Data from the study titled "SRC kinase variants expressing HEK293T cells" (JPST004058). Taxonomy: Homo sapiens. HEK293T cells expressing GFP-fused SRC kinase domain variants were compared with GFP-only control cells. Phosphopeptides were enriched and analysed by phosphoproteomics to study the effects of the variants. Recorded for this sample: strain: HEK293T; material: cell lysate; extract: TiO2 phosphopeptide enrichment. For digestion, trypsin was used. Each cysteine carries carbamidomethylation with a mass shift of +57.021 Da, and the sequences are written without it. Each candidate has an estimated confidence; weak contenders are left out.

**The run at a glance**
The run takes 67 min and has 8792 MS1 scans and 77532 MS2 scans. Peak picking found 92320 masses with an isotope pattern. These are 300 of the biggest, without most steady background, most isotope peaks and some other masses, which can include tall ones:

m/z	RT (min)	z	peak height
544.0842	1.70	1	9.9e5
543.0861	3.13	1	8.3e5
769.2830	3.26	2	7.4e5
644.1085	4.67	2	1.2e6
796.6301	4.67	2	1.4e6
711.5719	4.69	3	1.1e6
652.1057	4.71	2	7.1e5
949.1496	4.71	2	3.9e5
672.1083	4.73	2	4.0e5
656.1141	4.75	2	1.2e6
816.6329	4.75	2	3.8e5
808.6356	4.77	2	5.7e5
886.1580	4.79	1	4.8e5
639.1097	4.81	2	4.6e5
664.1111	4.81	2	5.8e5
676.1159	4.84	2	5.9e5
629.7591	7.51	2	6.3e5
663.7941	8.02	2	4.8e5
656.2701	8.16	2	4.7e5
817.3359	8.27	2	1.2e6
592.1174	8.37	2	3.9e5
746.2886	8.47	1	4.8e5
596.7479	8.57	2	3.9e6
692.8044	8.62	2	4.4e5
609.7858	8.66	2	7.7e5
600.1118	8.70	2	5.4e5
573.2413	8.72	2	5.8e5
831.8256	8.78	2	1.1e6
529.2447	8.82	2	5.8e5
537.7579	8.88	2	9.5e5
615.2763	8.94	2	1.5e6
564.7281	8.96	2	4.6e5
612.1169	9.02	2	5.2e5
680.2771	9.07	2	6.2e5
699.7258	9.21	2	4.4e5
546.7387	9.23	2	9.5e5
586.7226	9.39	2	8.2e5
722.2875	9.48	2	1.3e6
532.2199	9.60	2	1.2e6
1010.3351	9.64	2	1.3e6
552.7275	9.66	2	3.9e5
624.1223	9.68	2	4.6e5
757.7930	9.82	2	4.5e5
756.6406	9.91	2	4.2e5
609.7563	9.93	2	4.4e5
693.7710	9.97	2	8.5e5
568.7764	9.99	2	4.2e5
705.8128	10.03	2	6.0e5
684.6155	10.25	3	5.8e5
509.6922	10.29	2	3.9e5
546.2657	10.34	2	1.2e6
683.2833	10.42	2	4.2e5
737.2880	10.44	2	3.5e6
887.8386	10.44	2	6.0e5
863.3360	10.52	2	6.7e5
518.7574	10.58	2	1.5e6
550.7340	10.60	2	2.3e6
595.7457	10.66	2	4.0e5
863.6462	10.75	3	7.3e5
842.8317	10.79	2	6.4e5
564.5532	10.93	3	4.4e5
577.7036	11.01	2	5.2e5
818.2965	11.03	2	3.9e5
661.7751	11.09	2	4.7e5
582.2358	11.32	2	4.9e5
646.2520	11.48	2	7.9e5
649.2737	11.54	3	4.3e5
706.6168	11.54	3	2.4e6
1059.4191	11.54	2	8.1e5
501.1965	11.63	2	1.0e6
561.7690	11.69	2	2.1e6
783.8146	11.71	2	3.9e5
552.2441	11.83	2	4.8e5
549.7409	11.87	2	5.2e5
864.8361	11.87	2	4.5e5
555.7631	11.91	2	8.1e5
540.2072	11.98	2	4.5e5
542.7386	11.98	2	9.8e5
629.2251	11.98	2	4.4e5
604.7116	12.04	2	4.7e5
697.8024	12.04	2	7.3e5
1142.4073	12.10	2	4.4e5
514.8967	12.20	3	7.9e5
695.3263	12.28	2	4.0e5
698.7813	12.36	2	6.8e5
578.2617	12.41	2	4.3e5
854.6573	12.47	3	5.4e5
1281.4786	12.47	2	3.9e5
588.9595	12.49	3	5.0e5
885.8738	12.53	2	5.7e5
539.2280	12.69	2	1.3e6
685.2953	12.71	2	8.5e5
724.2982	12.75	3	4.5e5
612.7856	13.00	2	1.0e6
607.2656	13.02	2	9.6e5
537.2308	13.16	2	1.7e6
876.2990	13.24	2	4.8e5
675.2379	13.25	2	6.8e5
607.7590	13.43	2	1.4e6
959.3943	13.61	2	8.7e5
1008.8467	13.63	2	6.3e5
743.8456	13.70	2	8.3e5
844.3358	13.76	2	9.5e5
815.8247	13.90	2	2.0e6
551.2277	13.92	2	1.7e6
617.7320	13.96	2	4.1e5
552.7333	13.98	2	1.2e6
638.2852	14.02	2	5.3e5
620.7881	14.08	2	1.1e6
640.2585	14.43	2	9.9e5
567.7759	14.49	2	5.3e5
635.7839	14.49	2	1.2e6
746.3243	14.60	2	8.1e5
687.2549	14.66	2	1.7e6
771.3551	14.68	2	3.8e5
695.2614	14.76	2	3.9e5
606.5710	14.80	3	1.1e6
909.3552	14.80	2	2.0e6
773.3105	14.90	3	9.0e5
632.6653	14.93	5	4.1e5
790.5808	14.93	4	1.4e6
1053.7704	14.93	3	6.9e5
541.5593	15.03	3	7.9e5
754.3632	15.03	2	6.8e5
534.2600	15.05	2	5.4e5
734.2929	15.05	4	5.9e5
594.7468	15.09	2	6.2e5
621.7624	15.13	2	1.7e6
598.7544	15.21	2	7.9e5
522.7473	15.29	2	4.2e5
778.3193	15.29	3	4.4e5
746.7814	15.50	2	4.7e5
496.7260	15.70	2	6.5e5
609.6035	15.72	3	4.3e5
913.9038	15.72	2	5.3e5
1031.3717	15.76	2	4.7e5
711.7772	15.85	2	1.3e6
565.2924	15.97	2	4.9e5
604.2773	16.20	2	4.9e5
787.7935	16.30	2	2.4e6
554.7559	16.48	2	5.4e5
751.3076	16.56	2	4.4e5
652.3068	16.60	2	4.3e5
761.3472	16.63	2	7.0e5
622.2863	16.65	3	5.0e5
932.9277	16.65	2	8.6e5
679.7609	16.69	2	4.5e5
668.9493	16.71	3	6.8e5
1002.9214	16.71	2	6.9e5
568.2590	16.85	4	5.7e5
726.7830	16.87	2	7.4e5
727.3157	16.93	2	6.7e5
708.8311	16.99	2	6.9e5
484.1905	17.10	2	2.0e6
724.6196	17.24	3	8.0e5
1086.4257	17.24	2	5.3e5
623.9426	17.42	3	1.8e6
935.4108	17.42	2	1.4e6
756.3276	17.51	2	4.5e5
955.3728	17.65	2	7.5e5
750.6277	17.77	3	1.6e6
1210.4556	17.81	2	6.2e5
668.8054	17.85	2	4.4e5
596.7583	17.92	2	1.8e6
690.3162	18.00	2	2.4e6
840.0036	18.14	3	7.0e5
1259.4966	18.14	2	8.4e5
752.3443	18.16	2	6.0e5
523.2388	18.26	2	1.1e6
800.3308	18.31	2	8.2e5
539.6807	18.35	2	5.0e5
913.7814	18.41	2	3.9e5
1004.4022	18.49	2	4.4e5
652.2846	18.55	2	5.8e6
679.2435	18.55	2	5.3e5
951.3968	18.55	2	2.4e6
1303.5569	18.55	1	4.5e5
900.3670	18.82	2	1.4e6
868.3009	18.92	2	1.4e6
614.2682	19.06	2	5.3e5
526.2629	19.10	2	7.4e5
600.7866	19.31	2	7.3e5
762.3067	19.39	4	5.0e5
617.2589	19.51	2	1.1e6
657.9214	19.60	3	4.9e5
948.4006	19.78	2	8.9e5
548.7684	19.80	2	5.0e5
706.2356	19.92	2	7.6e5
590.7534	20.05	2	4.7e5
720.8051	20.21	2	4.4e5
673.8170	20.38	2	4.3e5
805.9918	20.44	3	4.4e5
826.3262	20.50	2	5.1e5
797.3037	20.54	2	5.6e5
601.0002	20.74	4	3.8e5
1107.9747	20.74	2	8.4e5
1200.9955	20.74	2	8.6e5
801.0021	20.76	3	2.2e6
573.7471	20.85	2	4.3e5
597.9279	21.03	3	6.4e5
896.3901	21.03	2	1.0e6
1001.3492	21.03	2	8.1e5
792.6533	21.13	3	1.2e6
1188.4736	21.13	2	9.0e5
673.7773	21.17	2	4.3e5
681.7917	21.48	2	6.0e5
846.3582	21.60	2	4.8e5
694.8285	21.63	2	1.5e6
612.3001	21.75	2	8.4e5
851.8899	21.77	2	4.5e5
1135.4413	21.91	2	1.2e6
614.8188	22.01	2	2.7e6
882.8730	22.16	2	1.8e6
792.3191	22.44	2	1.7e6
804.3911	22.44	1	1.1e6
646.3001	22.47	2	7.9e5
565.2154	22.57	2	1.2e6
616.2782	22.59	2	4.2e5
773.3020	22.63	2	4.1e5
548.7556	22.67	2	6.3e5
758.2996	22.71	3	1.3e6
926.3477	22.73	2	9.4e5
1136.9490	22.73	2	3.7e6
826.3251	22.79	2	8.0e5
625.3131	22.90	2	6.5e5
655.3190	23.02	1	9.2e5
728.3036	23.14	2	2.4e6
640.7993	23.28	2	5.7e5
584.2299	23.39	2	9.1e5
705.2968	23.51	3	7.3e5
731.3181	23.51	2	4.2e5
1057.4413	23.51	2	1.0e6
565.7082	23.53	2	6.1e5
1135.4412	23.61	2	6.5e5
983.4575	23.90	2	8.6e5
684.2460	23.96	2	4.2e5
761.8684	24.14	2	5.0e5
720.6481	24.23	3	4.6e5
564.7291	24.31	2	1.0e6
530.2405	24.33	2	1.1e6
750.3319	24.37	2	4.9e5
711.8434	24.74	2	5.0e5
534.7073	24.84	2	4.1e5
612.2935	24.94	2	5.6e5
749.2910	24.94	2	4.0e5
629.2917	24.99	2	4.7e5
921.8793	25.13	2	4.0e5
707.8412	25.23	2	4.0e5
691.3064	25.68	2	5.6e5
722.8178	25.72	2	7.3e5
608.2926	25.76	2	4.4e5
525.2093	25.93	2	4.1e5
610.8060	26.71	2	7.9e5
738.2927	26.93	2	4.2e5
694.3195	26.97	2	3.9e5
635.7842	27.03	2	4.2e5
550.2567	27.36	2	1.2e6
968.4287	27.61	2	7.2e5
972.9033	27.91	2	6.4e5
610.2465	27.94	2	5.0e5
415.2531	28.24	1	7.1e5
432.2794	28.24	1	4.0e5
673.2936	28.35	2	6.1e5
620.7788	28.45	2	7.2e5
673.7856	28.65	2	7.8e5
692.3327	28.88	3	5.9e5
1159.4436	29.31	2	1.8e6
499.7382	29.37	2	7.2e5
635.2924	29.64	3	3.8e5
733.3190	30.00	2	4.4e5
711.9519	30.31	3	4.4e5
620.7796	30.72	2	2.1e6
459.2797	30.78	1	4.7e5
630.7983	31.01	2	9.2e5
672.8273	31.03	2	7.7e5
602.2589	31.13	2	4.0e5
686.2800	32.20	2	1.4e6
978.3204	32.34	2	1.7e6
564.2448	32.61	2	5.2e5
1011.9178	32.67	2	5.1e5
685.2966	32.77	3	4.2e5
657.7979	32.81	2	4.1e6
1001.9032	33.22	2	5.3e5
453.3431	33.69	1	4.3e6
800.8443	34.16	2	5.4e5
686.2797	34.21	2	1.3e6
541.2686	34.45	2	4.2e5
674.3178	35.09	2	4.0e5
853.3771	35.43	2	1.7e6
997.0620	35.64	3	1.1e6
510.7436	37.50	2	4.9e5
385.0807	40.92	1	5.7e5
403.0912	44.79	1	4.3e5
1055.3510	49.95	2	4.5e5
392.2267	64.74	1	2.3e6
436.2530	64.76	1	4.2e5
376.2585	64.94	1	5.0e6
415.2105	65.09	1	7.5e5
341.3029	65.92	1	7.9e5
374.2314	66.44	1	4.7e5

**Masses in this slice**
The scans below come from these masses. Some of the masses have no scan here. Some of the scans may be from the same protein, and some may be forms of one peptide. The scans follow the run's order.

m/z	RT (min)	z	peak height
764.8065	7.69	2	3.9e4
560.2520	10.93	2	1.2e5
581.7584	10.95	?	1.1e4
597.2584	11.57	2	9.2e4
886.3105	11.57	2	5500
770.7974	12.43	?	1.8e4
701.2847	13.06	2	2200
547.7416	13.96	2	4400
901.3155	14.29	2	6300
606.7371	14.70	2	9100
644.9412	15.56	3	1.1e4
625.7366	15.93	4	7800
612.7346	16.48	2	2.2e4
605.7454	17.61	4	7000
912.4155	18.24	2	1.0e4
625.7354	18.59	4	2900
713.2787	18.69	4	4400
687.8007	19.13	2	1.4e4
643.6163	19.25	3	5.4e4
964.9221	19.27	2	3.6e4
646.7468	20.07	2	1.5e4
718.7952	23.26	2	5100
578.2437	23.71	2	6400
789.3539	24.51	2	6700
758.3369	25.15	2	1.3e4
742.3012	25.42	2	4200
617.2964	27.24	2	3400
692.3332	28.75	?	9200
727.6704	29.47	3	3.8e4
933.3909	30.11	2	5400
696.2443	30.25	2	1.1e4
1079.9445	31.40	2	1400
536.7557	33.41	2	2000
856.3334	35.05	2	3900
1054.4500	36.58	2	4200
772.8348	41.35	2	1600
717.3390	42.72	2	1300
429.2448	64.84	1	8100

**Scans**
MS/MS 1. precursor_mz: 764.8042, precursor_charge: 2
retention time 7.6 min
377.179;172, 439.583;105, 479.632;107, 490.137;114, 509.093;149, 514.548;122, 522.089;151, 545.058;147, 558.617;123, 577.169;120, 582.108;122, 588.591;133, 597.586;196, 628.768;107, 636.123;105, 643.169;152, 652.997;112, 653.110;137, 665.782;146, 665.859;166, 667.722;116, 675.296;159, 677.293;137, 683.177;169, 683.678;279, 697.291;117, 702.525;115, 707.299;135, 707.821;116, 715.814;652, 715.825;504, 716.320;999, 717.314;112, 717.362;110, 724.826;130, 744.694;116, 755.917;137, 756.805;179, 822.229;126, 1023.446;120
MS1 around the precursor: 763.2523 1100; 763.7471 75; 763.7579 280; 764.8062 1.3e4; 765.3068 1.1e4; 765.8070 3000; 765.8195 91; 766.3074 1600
Leading candidate: RGSASGS[Phospho]EPAGDSDR, 0.35; or RGS[Phospho]ASGSEPAGDSDR, 0.10; or RGSAS[Phospho]GSEPAGDSDR, 0.10
Peak assignments, taking the likeliest candidate: {"377.179": "y3", "628.768": "b14-H3PO4(2+)", "715.814": "p-H3PO4(2+)", "716.320": "p-H3PO4(2+) M+1", "717.314": "y7"}

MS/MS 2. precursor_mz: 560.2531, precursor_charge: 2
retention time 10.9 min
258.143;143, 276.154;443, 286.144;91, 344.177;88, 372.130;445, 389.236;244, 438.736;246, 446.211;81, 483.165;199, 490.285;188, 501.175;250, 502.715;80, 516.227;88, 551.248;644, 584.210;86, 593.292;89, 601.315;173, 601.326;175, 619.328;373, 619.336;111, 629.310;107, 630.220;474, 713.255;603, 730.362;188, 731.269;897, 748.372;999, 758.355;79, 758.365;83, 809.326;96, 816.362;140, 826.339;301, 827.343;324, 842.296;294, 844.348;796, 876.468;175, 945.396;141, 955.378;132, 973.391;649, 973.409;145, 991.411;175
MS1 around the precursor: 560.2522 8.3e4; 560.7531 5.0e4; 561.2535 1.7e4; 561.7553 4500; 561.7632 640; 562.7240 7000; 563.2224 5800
Leading candidate: Y[Phospho]KEETIEK, 0.99
Peak assignments: {"258.143": "y2-H2O", "276.154": "y2", "372.130": "b2", "389.236": "y3", "438.736": "y7(2+)", "483.165": "b3-H2O", "490.285": "y4", "501.175": "b3", "551.248": "p-H2O(2+)", "601.315": "y5-H2O", "619.328": "y5", "630.220": "b4", "713.255": "b5-H2O", "730.362": "y6-H2O", "731.269": "b5", "748.372": "y6", "826.339": "b6-H2O", "844.348": "b6", "876.468": "y7", "945.396": "a7", "955.378": "b7-H2O", "973.391": "b7"}

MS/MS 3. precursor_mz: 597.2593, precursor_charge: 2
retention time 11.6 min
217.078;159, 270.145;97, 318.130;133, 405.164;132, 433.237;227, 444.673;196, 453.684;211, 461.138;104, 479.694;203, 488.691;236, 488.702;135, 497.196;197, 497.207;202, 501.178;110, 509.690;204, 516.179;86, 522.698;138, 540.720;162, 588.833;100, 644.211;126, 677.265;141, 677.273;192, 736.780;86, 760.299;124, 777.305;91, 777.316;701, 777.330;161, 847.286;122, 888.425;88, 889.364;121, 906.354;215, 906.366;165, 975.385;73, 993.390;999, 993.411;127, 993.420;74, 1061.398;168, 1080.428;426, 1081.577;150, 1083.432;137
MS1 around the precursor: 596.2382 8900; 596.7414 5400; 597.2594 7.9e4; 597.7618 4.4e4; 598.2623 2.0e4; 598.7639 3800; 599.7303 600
Leading candidate: LSSETY[Phospho]SQAK, 0.99
Peak assignments: {"270.145": "b3-H2O", "318.130": "internal SET", "405.164": "internal SSET", "433.237": "y4", "444.673": "y7-H2O(2+)", "453.684": "y7(2+)", "488.691": "y8-NH3(2+)", "497.196": "y8(2+)", "540.720": "y9(2+)", "760.299": "y6-NH3", "777.316": "y6", "906.366": "y7", "975.385": "y8-H2O", "993.390": "y8", "1080.428": "y9"}

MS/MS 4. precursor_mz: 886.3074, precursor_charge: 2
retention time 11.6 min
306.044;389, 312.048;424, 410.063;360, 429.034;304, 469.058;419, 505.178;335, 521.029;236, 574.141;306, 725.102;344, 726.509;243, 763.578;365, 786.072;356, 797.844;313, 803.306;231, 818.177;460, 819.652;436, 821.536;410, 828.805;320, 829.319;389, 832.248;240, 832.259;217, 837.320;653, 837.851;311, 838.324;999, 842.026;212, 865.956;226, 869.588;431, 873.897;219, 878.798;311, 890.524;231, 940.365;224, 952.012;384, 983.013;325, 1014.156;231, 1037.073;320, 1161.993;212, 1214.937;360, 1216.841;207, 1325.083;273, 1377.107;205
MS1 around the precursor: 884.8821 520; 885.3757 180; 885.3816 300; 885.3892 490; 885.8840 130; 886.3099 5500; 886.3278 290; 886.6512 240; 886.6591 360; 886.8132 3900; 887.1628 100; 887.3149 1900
Leading candidate: DRDY[Phospho]SDHPSGGSY[Phospho]R, 0.50; or DRDYS[Phospho]DHPSGGSY[Phospho]R, 0.15; or DRDY[Phospho]SDHPSGGS[Phospho]YR, 0.15; or DRDY[Phospho]SDHPS[Phospho]GGSYR, 0.05
Peak assignments, taking the likeliest candidate: {"505.178": "y3", "803.306": "y7", "832.248": "b6", "837.320": "p-H3PO4(2+)", "940.365": "y8"}

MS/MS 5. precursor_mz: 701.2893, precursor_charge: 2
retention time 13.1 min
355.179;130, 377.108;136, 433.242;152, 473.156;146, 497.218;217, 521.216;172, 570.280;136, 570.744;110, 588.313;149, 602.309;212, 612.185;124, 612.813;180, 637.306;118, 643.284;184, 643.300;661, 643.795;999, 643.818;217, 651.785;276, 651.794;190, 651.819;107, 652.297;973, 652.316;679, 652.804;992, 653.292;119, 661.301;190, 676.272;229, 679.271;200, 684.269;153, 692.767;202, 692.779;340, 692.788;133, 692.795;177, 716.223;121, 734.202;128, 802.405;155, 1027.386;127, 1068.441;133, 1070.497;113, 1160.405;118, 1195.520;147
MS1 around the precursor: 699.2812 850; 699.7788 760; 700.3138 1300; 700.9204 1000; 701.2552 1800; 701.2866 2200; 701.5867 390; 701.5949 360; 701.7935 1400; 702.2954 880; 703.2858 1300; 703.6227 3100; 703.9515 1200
Leading candidate: KLSS[Phospho]ETY[Phospho]SQAK, 0.45; or KLS[Phospho]SETY[Phospho]SQAK, 0.30; or KLSSET[Phospho]Y[Phospho]SQAK, 0.05
Peak assignments, taking the likeliest candidate: {"433.242": "y4", "652.297": "p-H3PO4(2+)", "652.804": "p-H3PO4(2+) M+1", "676.272": "y5", "692.779": "p-NH3(2+)", "1160.405": "y9"}

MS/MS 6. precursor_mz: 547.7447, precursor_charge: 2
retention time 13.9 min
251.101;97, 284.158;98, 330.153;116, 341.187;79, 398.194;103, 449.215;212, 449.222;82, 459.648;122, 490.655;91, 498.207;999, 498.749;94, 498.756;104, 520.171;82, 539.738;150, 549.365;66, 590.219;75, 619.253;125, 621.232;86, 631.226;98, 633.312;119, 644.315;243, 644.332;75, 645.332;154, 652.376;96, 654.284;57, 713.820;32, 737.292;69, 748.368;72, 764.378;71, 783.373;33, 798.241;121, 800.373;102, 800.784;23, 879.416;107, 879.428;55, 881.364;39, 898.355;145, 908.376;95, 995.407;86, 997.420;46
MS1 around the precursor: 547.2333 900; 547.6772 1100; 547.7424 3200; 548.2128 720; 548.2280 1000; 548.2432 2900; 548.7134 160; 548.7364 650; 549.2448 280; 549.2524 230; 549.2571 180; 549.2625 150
Leading candidate: VPSS[Phospho]PAEAEK, 0.90; or VPS[Phospho]SPAEAEK, 0.05
Peak assignments, taking the likeliest candidate: {"284.158": "b3", "449.222": "y9-H3PO4(2+)", "498.207": "y9(2+)", "498.756": "p-H3PO4(2+)", "619.253": "b6", "644.332": "y6", "800.373": "y8-H3PO4", "898.355": "y8", "995.407": "y9"}

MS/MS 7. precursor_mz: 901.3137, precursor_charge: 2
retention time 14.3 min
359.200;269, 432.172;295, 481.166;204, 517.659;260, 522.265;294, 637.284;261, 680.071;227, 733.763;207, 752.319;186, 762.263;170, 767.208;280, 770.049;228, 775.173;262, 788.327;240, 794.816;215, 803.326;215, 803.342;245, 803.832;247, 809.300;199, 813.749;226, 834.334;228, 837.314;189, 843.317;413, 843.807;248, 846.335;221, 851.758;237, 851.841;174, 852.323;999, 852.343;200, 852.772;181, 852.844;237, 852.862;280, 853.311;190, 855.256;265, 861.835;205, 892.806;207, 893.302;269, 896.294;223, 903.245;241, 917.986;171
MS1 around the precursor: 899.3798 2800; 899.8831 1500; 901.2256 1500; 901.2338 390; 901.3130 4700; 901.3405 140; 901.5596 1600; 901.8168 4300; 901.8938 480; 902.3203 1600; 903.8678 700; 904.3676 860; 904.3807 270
Leading candidate: DYGHS[Phospho]S[Phospho]SRDDYPSR, 0.25; or DYGHSS[Phospho]S[Phospho]RDDYPSR, 0.20; or DYGHS[Phospho]SS[Phospho]RDDYPSR, 0.15; or DY[Phospho]GHSS[Phospho]SRDDYPSR, 0.15
Peak assignments, taking the likeliest candidate: {"359.200": "y3", "522.265": "y4", "637.284": "y5", "733.763": "y11(2+)", "752.319": "y6", "762.263": "y12(2+)", "794.816": "y13-H3PO4(2+)", "843.807": "y13(2+)", "852.323": "p-H3PO4(2+)", "892.806": "p-NH3(2+)", "893.302": "p-NH3(2+) M+1"}

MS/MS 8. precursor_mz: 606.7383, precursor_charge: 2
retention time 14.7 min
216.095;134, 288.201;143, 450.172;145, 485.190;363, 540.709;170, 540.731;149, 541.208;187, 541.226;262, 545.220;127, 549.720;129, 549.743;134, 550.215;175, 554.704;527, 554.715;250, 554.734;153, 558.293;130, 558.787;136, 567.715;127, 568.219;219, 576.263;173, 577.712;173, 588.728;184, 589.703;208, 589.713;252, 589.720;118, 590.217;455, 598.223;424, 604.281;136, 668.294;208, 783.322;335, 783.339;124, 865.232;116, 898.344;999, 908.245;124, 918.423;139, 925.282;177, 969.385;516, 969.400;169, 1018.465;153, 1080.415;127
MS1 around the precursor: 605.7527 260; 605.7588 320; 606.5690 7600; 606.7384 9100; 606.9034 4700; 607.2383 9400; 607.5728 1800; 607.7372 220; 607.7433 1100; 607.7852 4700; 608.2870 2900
Leading candidate: NEADDY[Phospho]HLR, 0.99
Peak assignments: {"216.095": "a2", "288.201": "y2", "485.190": "y7(2+)", "540.709": "y8-H2O(2+)", "541.208": "y8-NH3(2+)", "549.720": "y8(2+)", "598.223": "p-NH3(2+)", "668.294": "y4", "783.322": "y5", "898.344": "y6", "908.245": "b7-NH3", "925.282": "b7", "969.385": "y7", "1080.415": "y8-H2O"}

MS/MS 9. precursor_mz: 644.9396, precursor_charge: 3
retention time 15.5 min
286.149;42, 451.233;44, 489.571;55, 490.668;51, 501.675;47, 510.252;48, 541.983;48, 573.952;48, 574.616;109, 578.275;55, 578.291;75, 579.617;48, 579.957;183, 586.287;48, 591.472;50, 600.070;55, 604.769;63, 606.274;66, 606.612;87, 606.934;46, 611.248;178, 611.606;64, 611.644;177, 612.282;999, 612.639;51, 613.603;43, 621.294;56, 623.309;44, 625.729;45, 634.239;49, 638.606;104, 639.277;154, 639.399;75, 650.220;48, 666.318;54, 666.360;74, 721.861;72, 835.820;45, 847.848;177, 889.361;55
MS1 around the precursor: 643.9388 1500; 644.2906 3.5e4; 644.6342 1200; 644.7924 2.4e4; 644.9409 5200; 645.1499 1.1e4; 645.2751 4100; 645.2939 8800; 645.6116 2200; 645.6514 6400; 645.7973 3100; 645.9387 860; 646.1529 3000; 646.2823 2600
Leading candidate: RS[Phospho]SLSS[Phospho]HSHQSQIYR, 0.15; or RSSLS[Phospho]S[Phospho]HSHQSQIYR, 0.15; or RSS[Phospho]LSS[Phospho]HSHQSQIYR, 0.10; or RS[Phospho]S[Phospho]LSSHSHQSQIYR, 0.10
Peak assignments, taking the likeliest candidate: {"501.675": "b8(2+)", "578.291": "y9(2+)", "611.248": "b5", "612.282": "p-H3PO4(3+)", "625.729": "b10-NH3(2+)", "634.239": "b10(2+)", "639.277": "p-NH3(3+)", "666.360": "y5"}

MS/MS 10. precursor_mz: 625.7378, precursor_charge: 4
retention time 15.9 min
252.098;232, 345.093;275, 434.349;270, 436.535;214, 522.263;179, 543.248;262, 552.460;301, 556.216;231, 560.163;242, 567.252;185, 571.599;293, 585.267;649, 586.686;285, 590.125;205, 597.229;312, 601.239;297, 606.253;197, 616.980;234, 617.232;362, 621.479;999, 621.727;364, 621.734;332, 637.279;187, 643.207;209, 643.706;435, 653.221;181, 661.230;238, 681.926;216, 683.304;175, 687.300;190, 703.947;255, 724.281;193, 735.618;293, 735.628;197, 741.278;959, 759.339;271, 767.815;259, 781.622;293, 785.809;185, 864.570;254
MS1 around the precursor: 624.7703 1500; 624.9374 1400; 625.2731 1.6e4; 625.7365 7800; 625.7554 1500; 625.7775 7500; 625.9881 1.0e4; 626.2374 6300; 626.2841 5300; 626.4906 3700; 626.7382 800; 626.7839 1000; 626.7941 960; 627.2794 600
Leading candidate: DYTY[Phospho]RDY[Phospho]GHSSSRDDYPSR, 0.20; or DY[Phospho]TYRDY[Phospho]GHSSSRDDYPSR, 0.15; or DY[Phospho]TY[Phospho]RDYGHSSSRDDYPSR, 0.15
Peak assignments, taking the likeliest candidate: {"522.263": "y4", "556.216": "y17(4+)", "560.163": "b7-H2O(2+)", "585.267": "y10(2+)", "601.239": "p-H3PO4(4+)", "621.479": "p-NH3(4+)", "621.727": "p-NH3(4+) M+1", "621.734": "p-NH3(4+) M+1", "741.278": "y17(3+)"}

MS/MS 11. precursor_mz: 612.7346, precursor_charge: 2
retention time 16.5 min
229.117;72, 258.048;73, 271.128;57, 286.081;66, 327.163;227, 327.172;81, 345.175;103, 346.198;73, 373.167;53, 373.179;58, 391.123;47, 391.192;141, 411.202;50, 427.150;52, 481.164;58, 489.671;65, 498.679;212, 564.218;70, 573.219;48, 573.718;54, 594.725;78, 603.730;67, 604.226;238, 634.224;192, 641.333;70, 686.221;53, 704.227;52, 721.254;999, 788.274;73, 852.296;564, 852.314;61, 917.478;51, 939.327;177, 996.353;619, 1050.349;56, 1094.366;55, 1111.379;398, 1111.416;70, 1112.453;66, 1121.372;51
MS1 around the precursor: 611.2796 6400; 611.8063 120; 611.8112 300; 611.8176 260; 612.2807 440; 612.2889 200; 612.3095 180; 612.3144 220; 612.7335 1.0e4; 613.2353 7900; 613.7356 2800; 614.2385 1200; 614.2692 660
Leading candidate: LDGSMSY[Phospho]SER, 0.99
Peak assignments: {"229.117": "b2", "345.175": "a4", "373.167": "b4", "373.179": "y3-H2O", "391.192": "y3", "489.671": "y8-H2O(2+)", "498.679": "y8(2+)", "603.730": "p-H2O(2+)", "604.226": "p-NH3(2+)", "634.224": "y4", "704.227": "y5-NH3", "721.254": "y5", "852.296": "y6", "939.327": "y7", "996.353": "y8", "1050.349": "b9", "1111.379": "y9"}

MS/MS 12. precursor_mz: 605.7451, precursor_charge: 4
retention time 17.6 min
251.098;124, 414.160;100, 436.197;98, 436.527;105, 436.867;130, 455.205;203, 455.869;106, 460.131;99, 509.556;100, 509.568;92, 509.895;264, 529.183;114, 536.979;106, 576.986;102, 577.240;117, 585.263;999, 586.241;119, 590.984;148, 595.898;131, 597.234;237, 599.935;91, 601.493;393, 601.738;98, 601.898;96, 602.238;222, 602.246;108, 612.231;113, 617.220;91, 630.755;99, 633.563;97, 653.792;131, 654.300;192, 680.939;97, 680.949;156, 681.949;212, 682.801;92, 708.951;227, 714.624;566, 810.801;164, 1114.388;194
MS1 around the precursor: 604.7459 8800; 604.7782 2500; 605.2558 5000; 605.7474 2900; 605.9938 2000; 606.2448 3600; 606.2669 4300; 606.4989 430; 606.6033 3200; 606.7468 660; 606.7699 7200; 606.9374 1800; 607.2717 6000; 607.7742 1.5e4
Leading candidate: DYTY[Phospho]RDYGHSSSRDDYPSR, 0.40; or DY[Phospho]TYRDYGHSSSRDDYPSR, 0.35; or DYTYRDY[Phospho]GHSSSRDDYPSR, 0.10
Peak assignments, taking the likeliest candidate: {"251.098": "a2", "436.197": "y11(3+)", "436.527": "y11(3+) M+1", "455.205": "y12(3+)", "509.556": "y13(3+)", "529.183": "b7(2+)", "576.986": "y18(4+)", "577.240": "y18(4+) M+1", "585.263": "y10(2+)", "599.935": "y15(3+)", "601.493": "p-NH3(4+)", "617.220": "b9-H2O(2+)", "633.563": "b15(3+)", "653.792": "y11(2+)", "680.949": "y16(3+)", "714.624": "y17(3+)", "1114.388": "b8"}

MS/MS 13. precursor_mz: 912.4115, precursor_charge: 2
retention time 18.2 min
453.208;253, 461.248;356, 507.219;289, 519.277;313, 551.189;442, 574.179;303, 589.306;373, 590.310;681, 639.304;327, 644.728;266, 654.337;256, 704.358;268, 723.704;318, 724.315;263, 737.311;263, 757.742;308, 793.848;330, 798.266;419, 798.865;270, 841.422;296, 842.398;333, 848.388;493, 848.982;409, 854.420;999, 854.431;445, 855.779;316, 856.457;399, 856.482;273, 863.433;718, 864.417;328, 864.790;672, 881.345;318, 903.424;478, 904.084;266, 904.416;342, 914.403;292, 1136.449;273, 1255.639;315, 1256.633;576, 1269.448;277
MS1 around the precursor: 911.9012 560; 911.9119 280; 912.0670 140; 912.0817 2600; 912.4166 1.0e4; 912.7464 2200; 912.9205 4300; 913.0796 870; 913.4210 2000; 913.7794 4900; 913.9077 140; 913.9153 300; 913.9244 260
Leading candidate: AGTATS[Phospho]PAGSSPAVAGGTQR, 0.50; or AGTAT[Phospho]SPAGSSPAVAGGTQR, 0.15
Peak assignments, taking the likeliest candidate: {"461.248": "y4", "551.189": "b6-H2O", "589.306": "y6", "639.304": "b8-H3PO4", "848.388": "y18(2+)", "856.457": "y9", "863.433": "p-H3PO4(2+)", "881.345": "b10", "903.424": "p-H2O(2+)", "1136.449": "b13", "1255.639": "y14"}

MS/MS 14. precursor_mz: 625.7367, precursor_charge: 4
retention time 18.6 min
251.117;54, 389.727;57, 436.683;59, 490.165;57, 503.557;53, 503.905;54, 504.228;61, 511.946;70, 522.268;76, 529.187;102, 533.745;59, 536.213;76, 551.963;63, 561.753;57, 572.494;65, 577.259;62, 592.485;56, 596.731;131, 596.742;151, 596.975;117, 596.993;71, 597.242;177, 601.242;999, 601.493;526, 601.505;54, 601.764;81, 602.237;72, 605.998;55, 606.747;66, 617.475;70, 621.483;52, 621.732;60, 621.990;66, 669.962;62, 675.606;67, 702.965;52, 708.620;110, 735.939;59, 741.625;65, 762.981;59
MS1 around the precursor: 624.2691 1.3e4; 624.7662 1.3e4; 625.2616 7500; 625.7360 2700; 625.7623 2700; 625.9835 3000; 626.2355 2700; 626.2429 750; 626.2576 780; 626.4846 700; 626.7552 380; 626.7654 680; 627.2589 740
Leading candidate: DYTYRDY[Phospho]GHSSSRDDY[Phospho]PSR, 0.10; or DYTY[Phospho]RDYGHSSSRDDY[Phospho]PSR, 0.05; or DY[Phospho]TYRDYGHSSSRDDY[Phospho]PSR, 0.05
Peak assignments, taking the likeliest candidate: {"529.187": "b7(2+)", "596.975": "y18(4+)", "601.242": "p-H3PO4(4+)", "601.493": "p-H3PO4(4+) M+1", "602.237": "y4", "621.483": "p-NH3(4+)", "621.732": "p-NH3(4+) M+1"}

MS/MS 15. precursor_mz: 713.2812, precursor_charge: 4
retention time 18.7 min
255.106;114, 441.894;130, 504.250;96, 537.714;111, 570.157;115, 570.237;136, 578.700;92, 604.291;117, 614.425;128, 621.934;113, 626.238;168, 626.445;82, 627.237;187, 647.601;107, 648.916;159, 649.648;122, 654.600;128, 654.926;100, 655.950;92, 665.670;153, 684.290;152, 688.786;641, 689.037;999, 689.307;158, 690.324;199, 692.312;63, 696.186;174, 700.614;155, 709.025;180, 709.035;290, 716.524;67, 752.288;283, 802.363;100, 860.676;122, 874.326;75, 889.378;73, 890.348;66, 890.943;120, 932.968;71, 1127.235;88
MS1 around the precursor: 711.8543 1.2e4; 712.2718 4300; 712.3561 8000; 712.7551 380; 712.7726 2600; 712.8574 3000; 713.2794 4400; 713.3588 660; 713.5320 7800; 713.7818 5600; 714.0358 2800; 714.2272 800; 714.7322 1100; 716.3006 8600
Leading candidate: DRDYSDHPSGGSYRDSYESY[Phospho]GNSR, 0.25; or DRDYSDHPSGGSYRDSY[Phospho]ESYGNSR, 0.20; or DRDYSDHPSGGSY[Phospho]RDSYESYGNSR, 0.10
Peak assignments, taking the likeliest candidate: {"255.106": "b2-NH3", "570.237": "b15(3+)", "654.600": "y17(3+)", "688.786": "p-H3PO4(4+)", "689.037": "p-H3PO4(4+) M+1", "709.025": "p-NH3(4+)", "752.288": "b6", "874.326": "y7-H2O", "889.378": "b16-H2O(2+)"}

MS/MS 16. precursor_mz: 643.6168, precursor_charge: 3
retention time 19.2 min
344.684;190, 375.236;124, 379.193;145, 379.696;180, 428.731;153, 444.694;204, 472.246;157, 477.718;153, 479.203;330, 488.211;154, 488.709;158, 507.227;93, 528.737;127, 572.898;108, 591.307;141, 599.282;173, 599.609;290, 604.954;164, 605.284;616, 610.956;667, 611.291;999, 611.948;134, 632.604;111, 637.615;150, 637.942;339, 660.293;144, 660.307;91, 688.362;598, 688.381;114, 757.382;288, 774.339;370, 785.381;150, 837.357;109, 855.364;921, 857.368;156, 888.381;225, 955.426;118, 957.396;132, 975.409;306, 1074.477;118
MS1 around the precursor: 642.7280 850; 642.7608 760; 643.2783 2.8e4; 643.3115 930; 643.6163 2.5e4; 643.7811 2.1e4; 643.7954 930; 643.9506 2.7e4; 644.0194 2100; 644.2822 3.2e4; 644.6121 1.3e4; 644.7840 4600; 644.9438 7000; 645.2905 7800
Leading candidate: ERESSANNSVS[Phospho]PSESLR, 0.99
Peak assignments: {"344.684": "y6(2+)", "375.236": "y3", "379.193": "y7-H3PO4(2+)", "428.731": "y8-H3PO4(2+)", "444.694": "b8(2+)", "472.246": "y9-H3PO4(2+)", "477.718": "y8(2+)", "479.203": "b9-H2O(2+)", "488.211": "b9(2+)", "488.709": "b9(2+) M+1", "528.737": "b10-H2O(2+)", "591.307": "y5", "610.956": "p-H3PO4(3+)", "611.291": "p-H3PO4(3+) M+1", "637.615": "p-H2O(3+)", "637.942": "p-NH3(3+)", "660.293": "b6", "688.362": "y6", "757.382": "y7-H3PO4", "774.339": "b7", "837.357": "y7-H2O", "855.364": "y7", "888.381": "b8", "957.396": "b9-H2O", "975.409": "b9", "1074.477": "b10"}

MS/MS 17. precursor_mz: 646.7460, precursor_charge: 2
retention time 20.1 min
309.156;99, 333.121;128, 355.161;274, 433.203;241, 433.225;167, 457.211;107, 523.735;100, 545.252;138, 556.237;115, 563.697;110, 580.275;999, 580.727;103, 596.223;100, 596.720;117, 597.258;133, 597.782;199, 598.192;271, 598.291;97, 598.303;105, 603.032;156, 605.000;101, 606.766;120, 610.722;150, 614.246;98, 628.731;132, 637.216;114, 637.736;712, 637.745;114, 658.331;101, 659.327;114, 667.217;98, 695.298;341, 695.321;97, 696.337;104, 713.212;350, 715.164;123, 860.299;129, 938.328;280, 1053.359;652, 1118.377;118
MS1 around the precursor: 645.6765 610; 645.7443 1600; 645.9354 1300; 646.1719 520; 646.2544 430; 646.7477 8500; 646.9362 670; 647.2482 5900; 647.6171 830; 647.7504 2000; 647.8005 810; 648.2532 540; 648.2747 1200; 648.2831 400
Leading candidate: [Gln->pyro-Glu]-QKDY[Phospho]DFEER, 0.99
Peak assignments: {"355.161": "b3", "433.203": "y3", "580.275": "y4", "598.192": "b4", "637.736": "p-H2O(2+)", "695.298": "y5", "713.212": "b5", "860.299": "b6", "938.328": "y6", "1053.359": "y7", "1118.377": "b8"}

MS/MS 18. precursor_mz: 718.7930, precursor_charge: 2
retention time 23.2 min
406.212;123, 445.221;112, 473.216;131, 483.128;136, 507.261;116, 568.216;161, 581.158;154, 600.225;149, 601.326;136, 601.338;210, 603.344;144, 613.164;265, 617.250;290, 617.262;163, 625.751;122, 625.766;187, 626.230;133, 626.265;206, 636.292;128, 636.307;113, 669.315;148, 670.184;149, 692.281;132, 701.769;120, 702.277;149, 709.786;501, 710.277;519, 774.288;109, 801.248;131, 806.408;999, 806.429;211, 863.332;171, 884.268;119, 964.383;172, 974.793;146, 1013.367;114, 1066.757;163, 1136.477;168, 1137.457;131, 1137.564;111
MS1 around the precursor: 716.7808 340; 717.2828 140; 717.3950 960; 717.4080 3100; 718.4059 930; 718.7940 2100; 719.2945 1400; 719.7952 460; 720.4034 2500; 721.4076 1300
Leading candidate: GENSY[Phospho]GLETVCK, 0.90; or GENS[Phospho]YGLETVCK, 0.10
Peak assignments, taking the likeliest candidate: {"406.212": "y3", "507.261": "y4", "613.164": "b5-H2O", "617.250": "y10-NH3(2+)", "625.766": "y10(2+)", "626.265": "y10(2+) M+1", "636.307": "y5", "670.184": "b6-H2O", "709.786": "p-H2O(2+)", "710.277": "p-NH3(2+)", "806.408": "y7", "1013.367": "b9-H2O", "1136.477": "y9"}

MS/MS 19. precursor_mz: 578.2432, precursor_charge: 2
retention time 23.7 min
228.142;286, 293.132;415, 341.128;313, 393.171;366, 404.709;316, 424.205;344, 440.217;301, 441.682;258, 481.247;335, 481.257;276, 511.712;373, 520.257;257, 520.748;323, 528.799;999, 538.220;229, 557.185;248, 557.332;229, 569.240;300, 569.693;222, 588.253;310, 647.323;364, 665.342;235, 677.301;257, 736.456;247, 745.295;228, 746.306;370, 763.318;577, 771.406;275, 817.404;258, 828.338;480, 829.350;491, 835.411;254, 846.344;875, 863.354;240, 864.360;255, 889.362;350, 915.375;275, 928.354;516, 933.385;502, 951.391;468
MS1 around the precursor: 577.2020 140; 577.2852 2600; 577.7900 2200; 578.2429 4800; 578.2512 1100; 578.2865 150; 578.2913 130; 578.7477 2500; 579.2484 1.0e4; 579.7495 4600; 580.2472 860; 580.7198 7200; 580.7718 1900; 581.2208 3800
Leading candidate: ARPSS[Phospho]PSTSW, 0.85; or ARPS[Phospho]SPSTSW, 0.15
Peak assignments, taking the likeliest candidate: {"228.142": "b2", "393.171": "y3", "481.247": "b5-H3PO4", "569.240": "p-H2O(2+)", "665.342": "b7-H3PO4", "745.295": "b7-H2O", "763.318": "b7", "846.344": "b8-H2O", "864.360": "b8", "928.354": "y8", "933.385": "b9-H2O", "951.391": "b9"}

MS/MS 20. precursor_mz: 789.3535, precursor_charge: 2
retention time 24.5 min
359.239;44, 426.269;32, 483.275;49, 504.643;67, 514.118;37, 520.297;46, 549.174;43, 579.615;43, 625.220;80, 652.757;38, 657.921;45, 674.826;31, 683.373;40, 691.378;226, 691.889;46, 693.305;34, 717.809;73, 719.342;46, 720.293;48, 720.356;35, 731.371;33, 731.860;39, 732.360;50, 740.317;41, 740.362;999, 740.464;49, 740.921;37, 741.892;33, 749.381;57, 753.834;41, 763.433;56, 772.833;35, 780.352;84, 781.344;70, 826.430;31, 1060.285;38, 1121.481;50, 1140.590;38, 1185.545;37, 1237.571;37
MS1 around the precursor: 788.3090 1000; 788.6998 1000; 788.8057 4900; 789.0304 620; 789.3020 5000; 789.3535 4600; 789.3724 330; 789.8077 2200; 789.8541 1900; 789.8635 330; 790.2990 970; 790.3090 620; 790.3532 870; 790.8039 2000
Leading candidate: ARLSAS[Phospho]TASELS[Phospho]PK, 0.20; or ARLS[Phospho]ASTASELS[Phospho]PK, 0.20; or ARLSAST[Phospho]ASELS[Phospho]PK, 0.10; or ARLSASTAS[Phospho]ELS[Phospho]PK, 0.05
Peak assignments, taking the likeliest candidate: {"426.269": "y4-H3PO4", "740.317": "y6", "740.362": "p-H3PO4(2+)", "753.834": "y13(2+)", "780.352": "p-H2O(2+)"}

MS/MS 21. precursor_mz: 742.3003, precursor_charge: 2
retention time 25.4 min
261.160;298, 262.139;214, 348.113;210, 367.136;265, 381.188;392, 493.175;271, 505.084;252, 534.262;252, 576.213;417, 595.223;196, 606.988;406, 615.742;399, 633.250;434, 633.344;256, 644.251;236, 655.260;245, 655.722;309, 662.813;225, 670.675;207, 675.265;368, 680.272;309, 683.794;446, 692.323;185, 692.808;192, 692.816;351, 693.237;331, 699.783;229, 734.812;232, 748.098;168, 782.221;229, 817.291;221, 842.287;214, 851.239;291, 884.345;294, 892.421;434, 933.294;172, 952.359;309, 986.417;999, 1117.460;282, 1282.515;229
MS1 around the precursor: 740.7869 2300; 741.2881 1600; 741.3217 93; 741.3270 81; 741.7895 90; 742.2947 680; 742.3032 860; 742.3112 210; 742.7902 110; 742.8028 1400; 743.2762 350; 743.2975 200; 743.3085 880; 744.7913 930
Leading candidate: HNDMPIY[Phospho]EAADK, 0.90
Peak assignments: {"262.139": "y2", "367.136": "b3", "576.213": "b9(2+)", "595.223": "b5", "986.417": "y8", "1117.460": "y9"}

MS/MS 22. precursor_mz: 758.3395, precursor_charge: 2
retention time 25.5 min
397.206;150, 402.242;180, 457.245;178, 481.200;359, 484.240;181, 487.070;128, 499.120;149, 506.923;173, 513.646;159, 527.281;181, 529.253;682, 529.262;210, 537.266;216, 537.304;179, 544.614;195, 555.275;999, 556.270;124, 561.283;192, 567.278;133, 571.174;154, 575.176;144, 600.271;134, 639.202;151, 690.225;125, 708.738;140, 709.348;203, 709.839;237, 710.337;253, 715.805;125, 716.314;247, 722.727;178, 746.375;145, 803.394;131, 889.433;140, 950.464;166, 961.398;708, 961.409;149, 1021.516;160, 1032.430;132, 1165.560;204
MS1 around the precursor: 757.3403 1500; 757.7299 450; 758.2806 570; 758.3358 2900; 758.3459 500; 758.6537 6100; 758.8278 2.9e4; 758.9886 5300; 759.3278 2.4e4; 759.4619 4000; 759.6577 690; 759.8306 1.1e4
Leading candidate: SPLGEAPPGT[Phospho]PPCR, 0.60
Peak assignments: {"397.206": "internal PLGE", "481.200": "y8(2+)", "484.240": "b5", "527.281": "a6", "529.253": "y4", "537.266": "b6-H2O", "555.275": "b6", "690.225": "internal PGT[Phospho]PPC", "709.348": "p-H3PO4(2+)", "889.433": "b10-H3PO4", "961.398": "y8", "1032.430": "y9"}

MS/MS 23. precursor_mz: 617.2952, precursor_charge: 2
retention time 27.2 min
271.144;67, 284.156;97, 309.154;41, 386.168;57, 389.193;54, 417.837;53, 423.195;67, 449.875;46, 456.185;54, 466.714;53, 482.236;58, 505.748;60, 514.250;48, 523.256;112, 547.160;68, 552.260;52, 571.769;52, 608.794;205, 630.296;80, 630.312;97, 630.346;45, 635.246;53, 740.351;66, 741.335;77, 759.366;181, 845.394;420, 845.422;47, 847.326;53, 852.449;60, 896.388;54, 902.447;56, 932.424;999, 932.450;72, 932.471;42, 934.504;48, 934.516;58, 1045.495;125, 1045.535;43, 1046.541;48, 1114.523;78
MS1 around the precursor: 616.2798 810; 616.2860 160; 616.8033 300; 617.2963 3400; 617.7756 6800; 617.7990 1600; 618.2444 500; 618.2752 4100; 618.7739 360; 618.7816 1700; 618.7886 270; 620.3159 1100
Leading candidate: TSISSQY[Phospho]VIR, 0.99
Peak assignments: {"284.156": "b3-H2O", "423.195": "y6(2+)", "456.185": "internal Y[Phospho]VI", "466.714": "y7(2+)", "514.250": "y8-H2O(2+)", "523.256": "y8(2+)", "608.794": "p-NH3(2+)", "630.296": "y4", "741.335": "y5-NH3", "845.394": "y6", "847.326": "b7", "932.424": "y7", "1045.495": "y8", "1114.523": "y9-H2O"}

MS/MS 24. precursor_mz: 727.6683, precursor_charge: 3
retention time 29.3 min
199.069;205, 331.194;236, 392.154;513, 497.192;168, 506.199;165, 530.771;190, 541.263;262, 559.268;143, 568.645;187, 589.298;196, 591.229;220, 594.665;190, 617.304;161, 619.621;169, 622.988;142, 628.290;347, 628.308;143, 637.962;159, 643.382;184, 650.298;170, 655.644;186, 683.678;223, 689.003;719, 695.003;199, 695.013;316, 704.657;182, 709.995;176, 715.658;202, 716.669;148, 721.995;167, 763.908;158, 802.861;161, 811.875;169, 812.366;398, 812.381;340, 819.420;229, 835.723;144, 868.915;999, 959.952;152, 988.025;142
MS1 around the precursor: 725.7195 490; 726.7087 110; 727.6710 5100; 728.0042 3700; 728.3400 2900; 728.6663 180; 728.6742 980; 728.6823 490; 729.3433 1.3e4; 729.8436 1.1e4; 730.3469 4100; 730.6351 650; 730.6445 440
Leading candidate: ESTQLS[Phospho]PADLTEGKPTDPSK, 0.30; or ESTQLSPADLTEGKPT[Phospho]DPSK, 0.15; or ESTQLSPADLT[Phospho]EGKPTDPSK, 0.10
Peak assignments, taking the likeliest candidate: {"199.069": "b2-H2O", "331.194": "y3", "506.199": "internal QLS[Phospho]P", "541.263": "b5-H2O", "559.268": "b5", "628.290": "b6-H3PO4", "655.644": "y18(3+)", "695.013": "p-H3PO4(3+)", "721.995": "p-NH3(3+)", "802.861": "y15-H2O(2+)", "811.875": "y15(2+)", "819.420": "b16-H3PO4(2+)"}

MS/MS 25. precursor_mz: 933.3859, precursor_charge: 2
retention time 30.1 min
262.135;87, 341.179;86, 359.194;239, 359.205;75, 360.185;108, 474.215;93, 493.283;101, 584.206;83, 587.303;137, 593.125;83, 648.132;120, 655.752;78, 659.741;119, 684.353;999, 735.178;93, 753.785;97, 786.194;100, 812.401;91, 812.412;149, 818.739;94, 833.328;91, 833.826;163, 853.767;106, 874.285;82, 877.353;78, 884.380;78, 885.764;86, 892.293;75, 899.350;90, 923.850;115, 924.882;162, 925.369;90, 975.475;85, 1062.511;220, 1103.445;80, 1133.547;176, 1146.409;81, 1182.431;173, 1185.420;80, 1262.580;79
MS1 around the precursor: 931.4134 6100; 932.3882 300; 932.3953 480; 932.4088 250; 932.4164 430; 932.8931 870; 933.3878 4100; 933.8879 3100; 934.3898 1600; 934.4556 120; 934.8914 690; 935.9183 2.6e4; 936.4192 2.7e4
Leading candidate: ISCY[Phospho]EASYQPLDPDK, 0.90; or IS[Phospho]CYEASYQPLDPDK, 0.10
Peak assignments, taking the likeliest candidate: {"262.135": "y2", "341.179": "y3-H2O", "359.194": "y3", "474.215": "y4", "587.303": "y5", "684.353": "y6", "812.412": "y7", "833.328": "y13(2+)", "833.826": "y13(2+) M+1", "924.882": "p-NH3(2+)", "975.475": "y8", "1062.511": "y9", "1133.547": "y10", "1182.431": "b9", "1262.580": "y11"}

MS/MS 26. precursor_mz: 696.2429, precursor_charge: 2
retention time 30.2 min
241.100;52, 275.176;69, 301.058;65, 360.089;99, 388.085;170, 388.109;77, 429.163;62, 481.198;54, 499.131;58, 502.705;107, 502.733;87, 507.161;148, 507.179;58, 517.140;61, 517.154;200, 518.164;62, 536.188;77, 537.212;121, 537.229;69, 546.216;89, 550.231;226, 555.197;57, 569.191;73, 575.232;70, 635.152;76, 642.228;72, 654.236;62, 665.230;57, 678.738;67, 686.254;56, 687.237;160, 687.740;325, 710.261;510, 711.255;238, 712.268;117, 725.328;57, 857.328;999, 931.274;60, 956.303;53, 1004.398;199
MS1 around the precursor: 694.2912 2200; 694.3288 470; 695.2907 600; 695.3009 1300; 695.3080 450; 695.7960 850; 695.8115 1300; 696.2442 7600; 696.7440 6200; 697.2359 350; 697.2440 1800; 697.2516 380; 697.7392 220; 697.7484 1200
Leading candidate: Y[Phospho]GSFFCDCGAK, 0.99
Peak assignments: {"275.176": "y3", "301.058": "b2", "360.089": "a3", "388.085": "b3", "429.163": "y7(2+)", "502.705": "y8(2+)", "517.154": "b4-H2O", "537.212": "y9-H2O(2+)", "546.216": "y9(2+)", "550.231": "y5", "687.237": "p-H2O(2+)", "687.740": "p-NH3(2+)", "710.261": "y6", "857.328": "y7", "1004.398": "y8"}

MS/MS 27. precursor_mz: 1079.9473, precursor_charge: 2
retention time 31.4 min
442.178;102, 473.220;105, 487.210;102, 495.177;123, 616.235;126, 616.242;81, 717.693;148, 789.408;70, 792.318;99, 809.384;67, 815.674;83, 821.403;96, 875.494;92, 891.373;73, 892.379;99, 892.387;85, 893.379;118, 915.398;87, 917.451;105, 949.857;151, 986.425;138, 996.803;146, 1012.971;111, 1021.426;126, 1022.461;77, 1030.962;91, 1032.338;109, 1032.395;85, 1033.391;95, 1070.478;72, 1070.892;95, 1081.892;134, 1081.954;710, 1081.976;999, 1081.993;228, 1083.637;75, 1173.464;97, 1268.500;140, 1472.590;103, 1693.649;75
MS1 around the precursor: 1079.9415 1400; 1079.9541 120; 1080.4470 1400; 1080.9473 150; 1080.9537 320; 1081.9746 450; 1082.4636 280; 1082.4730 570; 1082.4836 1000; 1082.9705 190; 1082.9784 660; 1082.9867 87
Leading candidate: VEEEEAGFPSSPDLGS[Phospho]EGSR, 0.20; or VEEEEAGFPSS[Phospho]PDLGSEGSR, 0.20; or VEEEEAGFPSSPDLGSEGS[Phospho]R, 0.15
Peak assignments, taking the likeliest candidate: {"487.210": "b4", "616.242": "b5", "891.373": "b8", "892.379": "y17-H2O(2+)", "1030.962": "p-H3PO4(2+)", "1268.500": "y12", "1472.590": "y14", "1693.649": "b16-H2O"}

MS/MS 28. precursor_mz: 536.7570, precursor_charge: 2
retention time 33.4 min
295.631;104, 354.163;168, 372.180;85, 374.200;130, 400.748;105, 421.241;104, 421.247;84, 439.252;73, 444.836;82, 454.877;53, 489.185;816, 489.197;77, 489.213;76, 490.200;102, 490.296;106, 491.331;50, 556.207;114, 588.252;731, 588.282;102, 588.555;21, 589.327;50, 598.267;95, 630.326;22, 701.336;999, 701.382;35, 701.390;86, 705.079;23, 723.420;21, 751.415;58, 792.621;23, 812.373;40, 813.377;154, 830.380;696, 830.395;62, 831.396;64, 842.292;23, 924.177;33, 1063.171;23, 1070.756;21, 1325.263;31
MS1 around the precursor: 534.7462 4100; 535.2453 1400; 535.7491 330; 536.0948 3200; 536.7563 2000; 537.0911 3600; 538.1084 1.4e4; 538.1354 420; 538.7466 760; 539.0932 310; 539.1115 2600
Leading candidate: ELELVY[Phospho]AR, 0.99
Peak assignments: {"354.163": "b3-H2O", "372.180": "b3", "489.185": "y3", "588.252": "y4", "701.336": "y5", "812.373": "y6-H2O", "830.380": "y6"}

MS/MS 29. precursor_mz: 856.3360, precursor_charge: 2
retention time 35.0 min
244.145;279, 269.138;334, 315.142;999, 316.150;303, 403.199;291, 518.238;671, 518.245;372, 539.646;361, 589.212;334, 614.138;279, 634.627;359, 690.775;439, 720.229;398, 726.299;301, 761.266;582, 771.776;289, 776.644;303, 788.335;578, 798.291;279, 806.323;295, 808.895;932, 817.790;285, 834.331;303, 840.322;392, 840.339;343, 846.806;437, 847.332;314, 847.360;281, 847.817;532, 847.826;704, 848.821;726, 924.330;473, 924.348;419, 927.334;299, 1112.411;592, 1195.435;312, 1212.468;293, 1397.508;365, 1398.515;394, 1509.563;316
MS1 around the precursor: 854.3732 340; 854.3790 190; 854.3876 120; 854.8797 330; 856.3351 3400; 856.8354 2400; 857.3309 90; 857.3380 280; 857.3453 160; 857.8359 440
Leading candidate: WQGETWYY[Phospho]GPCGK, 0.90
Peak assignments: {"315.142": "b2", "518.238": "y5", "761.266": "y6", "788.335": "b6", "847.332": "p-H2O(2+)", "847.817": "p-NH3(2+)", "924.330": "y7", "1397.508": "y11", "1398.515": "y11 M+1"}

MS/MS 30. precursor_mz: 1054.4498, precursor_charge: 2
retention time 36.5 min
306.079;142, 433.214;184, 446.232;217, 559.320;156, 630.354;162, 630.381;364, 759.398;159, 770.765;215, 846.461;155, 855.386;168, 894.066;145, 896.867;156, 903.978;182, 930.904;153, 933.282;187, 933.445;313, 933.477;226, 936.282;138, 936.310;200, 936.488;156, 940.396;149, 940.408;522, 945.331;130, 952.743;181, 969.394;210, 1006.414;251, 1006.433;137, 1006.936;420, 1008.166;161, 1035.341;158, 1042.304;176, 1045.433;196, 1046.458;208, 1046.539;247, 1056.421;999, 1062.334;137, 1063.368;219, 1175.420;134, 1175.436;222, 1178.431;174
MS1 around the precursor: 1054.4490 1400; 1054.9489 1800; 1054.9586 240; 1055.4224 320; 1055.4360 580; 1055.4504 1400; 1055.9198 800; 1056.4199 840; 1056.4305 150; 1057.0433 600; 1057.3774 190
Leading candidate: MVSDEY[Phospho]EQLSSEALEAAR, 0.75
Peak assignments: {"446.232": "y4", "559.320": "y5", "630.354": "y6", "759.398": "y7", "933.477": "y9", "1045.433": "p-H2O(2+)", "1046.539": "y10", "1062.334": "b8", "1175.436": "b9"}

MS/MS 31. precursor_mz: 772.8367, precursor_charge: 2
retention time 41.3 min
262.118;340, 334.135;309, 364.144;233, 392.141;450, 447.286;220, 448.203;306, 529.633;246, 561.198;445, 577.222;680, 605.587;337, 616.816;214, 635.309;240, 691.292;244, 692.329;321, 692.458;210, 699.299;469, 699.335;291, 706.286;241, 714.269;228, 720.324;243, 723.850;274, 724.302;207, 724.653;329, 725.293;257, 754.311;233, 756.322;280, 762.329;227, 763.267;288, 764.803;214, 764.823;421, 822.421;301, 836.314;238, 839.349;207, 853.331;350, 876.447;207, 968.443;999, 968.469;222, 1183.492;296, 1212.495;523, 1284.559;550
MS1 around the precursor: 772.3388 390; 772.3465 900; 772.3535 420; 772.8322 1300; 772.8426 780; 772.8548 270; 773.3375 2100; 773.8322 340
Leading candidate: FNADEFEDMVAEK, 0.99
Peak assignments: {"262.118": "b2", "392.141": "internal DEF", "577.222": "b5", "692.329": "y6", "699.299": "y12(2+)", "706.286": "b6-H2O", "724.302": "b6", "836.314": "b7-NH3", "853.331": "b7", "968.443": "y8", "1212.495": "y10"}

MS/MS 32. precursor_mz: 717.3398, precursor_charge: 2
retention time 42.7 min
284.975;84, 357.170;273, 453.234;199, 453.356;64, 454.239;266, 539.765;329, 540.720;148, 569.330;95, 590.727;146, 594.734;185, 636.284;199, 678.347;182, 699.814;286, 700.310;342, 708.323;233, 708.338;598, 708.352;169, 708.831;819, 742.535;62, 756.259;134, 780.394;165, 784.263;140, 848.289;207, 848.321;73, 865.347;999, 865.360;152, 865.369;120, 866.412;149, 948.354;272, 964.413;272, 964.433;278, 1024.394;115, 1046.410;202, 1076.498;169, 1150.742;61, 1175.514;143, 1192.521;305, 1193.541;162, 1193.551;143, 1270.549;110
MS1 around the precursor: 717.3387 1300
Leading candidate: QIDLVDNY[Phospho]FVK, 0.99
Peak assignments: {"357.170": "b3", "453.234": "b4-NH3", "569.330": "b5", "636.284": "y4", "708.338": "p-H2O(2+)", "708.831": "p-NH3(2+)", "780.394": "b7-H2O", "848.321": "y6-NH3", "865.347": "y6", "964.413": "y7", "1024.394": "b8-NH3", "1175.514": "y9-NH3", "1192.521": "y9", "1270.549": "b10-NH3"}

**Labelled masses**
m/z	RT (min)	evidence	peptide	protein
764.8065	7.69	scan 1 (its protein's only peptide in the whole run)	RGSASGS[Phospho]EPAGDSDR (only a guess)	HLCS, if the peptide is right (rests on one peptide)
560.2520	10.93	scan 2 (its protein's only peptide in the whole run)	Y[Phospho]KEETIEK	RPL26 (rests on one peptide)
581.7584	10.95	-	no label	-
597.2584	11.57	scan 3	LSSETY[Phospho]SQAK	NSUN2
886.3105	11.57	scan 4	DRDY[Phospho]SDHPSGGSY[Phospho]R (site uncertain)	RBMX (or a close relative)
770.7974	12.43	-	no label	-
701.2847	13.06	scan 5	KLSS[Phospho]ETY[Phospho]SQAK (only a guess)	NSUN2, if the peptide is right
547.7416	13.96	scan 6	VPSS[Phospho]PAEAEK (site uncertain)	TUT4
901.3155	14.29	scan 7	DYGHS[Phospho]S[Phospho]SRDDYPSR (only a guess)	RBMX (or a close relative), if the peptide is right
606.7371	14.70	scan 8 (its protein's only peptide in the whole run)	NEADDY[Phospho]HLR	IFTAP (rests on one peptide)
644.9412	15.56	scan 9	RS[Phospho]SLSS[Phospho]HSHQSQIYR (only a guess)	SEC16A, if the peptide is right
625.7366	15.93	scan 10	DYTY[Phospho]RDY[Phospho]GHSSSRDDYPSR (only a guess)	RBMX (or a close relative), if the peptide is right
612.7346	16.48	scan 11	LDGSMSY[Phospho]SER	HELLS
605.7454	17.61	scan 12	DYTY[Phospho]RDYGHSSSRDDYPSR (site uncertain)	RBMX (or a close relative)
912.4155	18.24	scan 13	AGTATS[Phospho]PAGSSPAVAGGTQR (only a guess)	TCOF1, if the peptide is right
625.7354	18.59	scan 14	DYTYRDY[Phospho]GHSSSRDDY[Phospho]PSR (only a guess)	RBMX (or a close relative), if the peptide is right
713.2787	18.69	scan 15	DRDYSDHPSGGSYRDSYESY[Phospho]GNSR (only a guess)	RBMX (or a close relative), if the peptide is right
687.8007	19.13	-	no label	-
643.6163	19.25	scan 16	ERESSANNSVS[Phospho]PSESLR	TLE3
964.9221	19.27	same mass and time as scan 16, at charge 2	ERESSANNSVS[Phospho]PSESLR	TLE3
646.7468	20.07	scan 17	[Gln->pyro-Glu]-QKDY[Phospho]DFEER	ZMAT2
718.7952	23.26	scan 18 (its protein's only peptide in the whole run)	GENSY[Phospho]GLETVCK (site uncertain)	MTMR2 (rests on one peptide)
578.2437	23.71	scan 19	ARPSS[Phospho]PSTSW (site uncertain)	MAP7D1
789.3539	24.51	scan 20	ARLSAS[Phospho]TASELS[Phospho]PK (only a guess)	MAP7D1, if the peptide is right
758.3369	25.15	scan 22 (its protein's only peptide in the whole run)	SPLGEAPPGT[Phospho]PPCR (uncertain)	ZNF428, if the peptide is right (rests on one peptide)
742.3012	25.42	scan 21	HNDMPIY[Phospho]EAADK	UBR4
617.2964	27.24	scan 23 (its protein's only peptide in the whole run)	TSISSQY[Phospho]VIR	DTWD2 (rests on one peptide)
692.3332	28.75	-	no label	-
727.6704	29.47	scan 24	ESTQLS[Phospho]PADLTEGKPTDPSK (only a guess)	NSUN2, if the peptide is right
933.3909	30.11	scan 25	ISCY[Phospho]EASYQPLDPDK (site uncertain)	PFKFB3
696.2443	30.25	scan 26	Y[Phospho]GSFFCDCGAK	UBR4
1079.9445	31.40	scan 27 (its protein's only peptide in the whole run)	VEEEEAGFPSSPDLGS[Phospho]EGSR (only a guess)	ZKSCAN3, if the peptide is right (rests on one peptide)
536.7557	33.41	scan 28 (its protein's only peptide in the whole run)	ELELVY[Phospho]AR	MVP (rests on one peptide)
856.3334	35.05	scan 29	WQGETWYY[Phospho]GPCGK	BAZ2A
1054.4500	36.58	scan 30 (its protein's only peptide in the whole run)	MVSDEY[Phospho]EQLSSEALEAAR (uncertain)	RPL10 (or a close relative), if the peptide is right (rests on one peptide)
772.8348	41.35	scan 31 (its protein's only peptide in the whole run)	FNADEFEDMVAEK	RPL10 (rests on one peptide)
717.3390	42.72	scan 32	QIDLVDNY[Phospho]FVK	TRIM33
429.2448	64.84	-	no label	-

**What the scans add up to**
- Scans 4 and 12: 2 peptides of RNA-binding motif protein, X chromosome (RBMX, P38159). These scans cover residues 240-258 and 269-282 of its 391 residues. Each could also come from a close relative. Scans 7, 10, 14 and 15 may belong here too.
- Scans 21 and 26: 2 peptides of E3 ubiquitin-protein ligase UBR4 (UBR4, Q5T4S7). These scans cover residues 1709-1719 and 5129-5140 of its 5183 residues.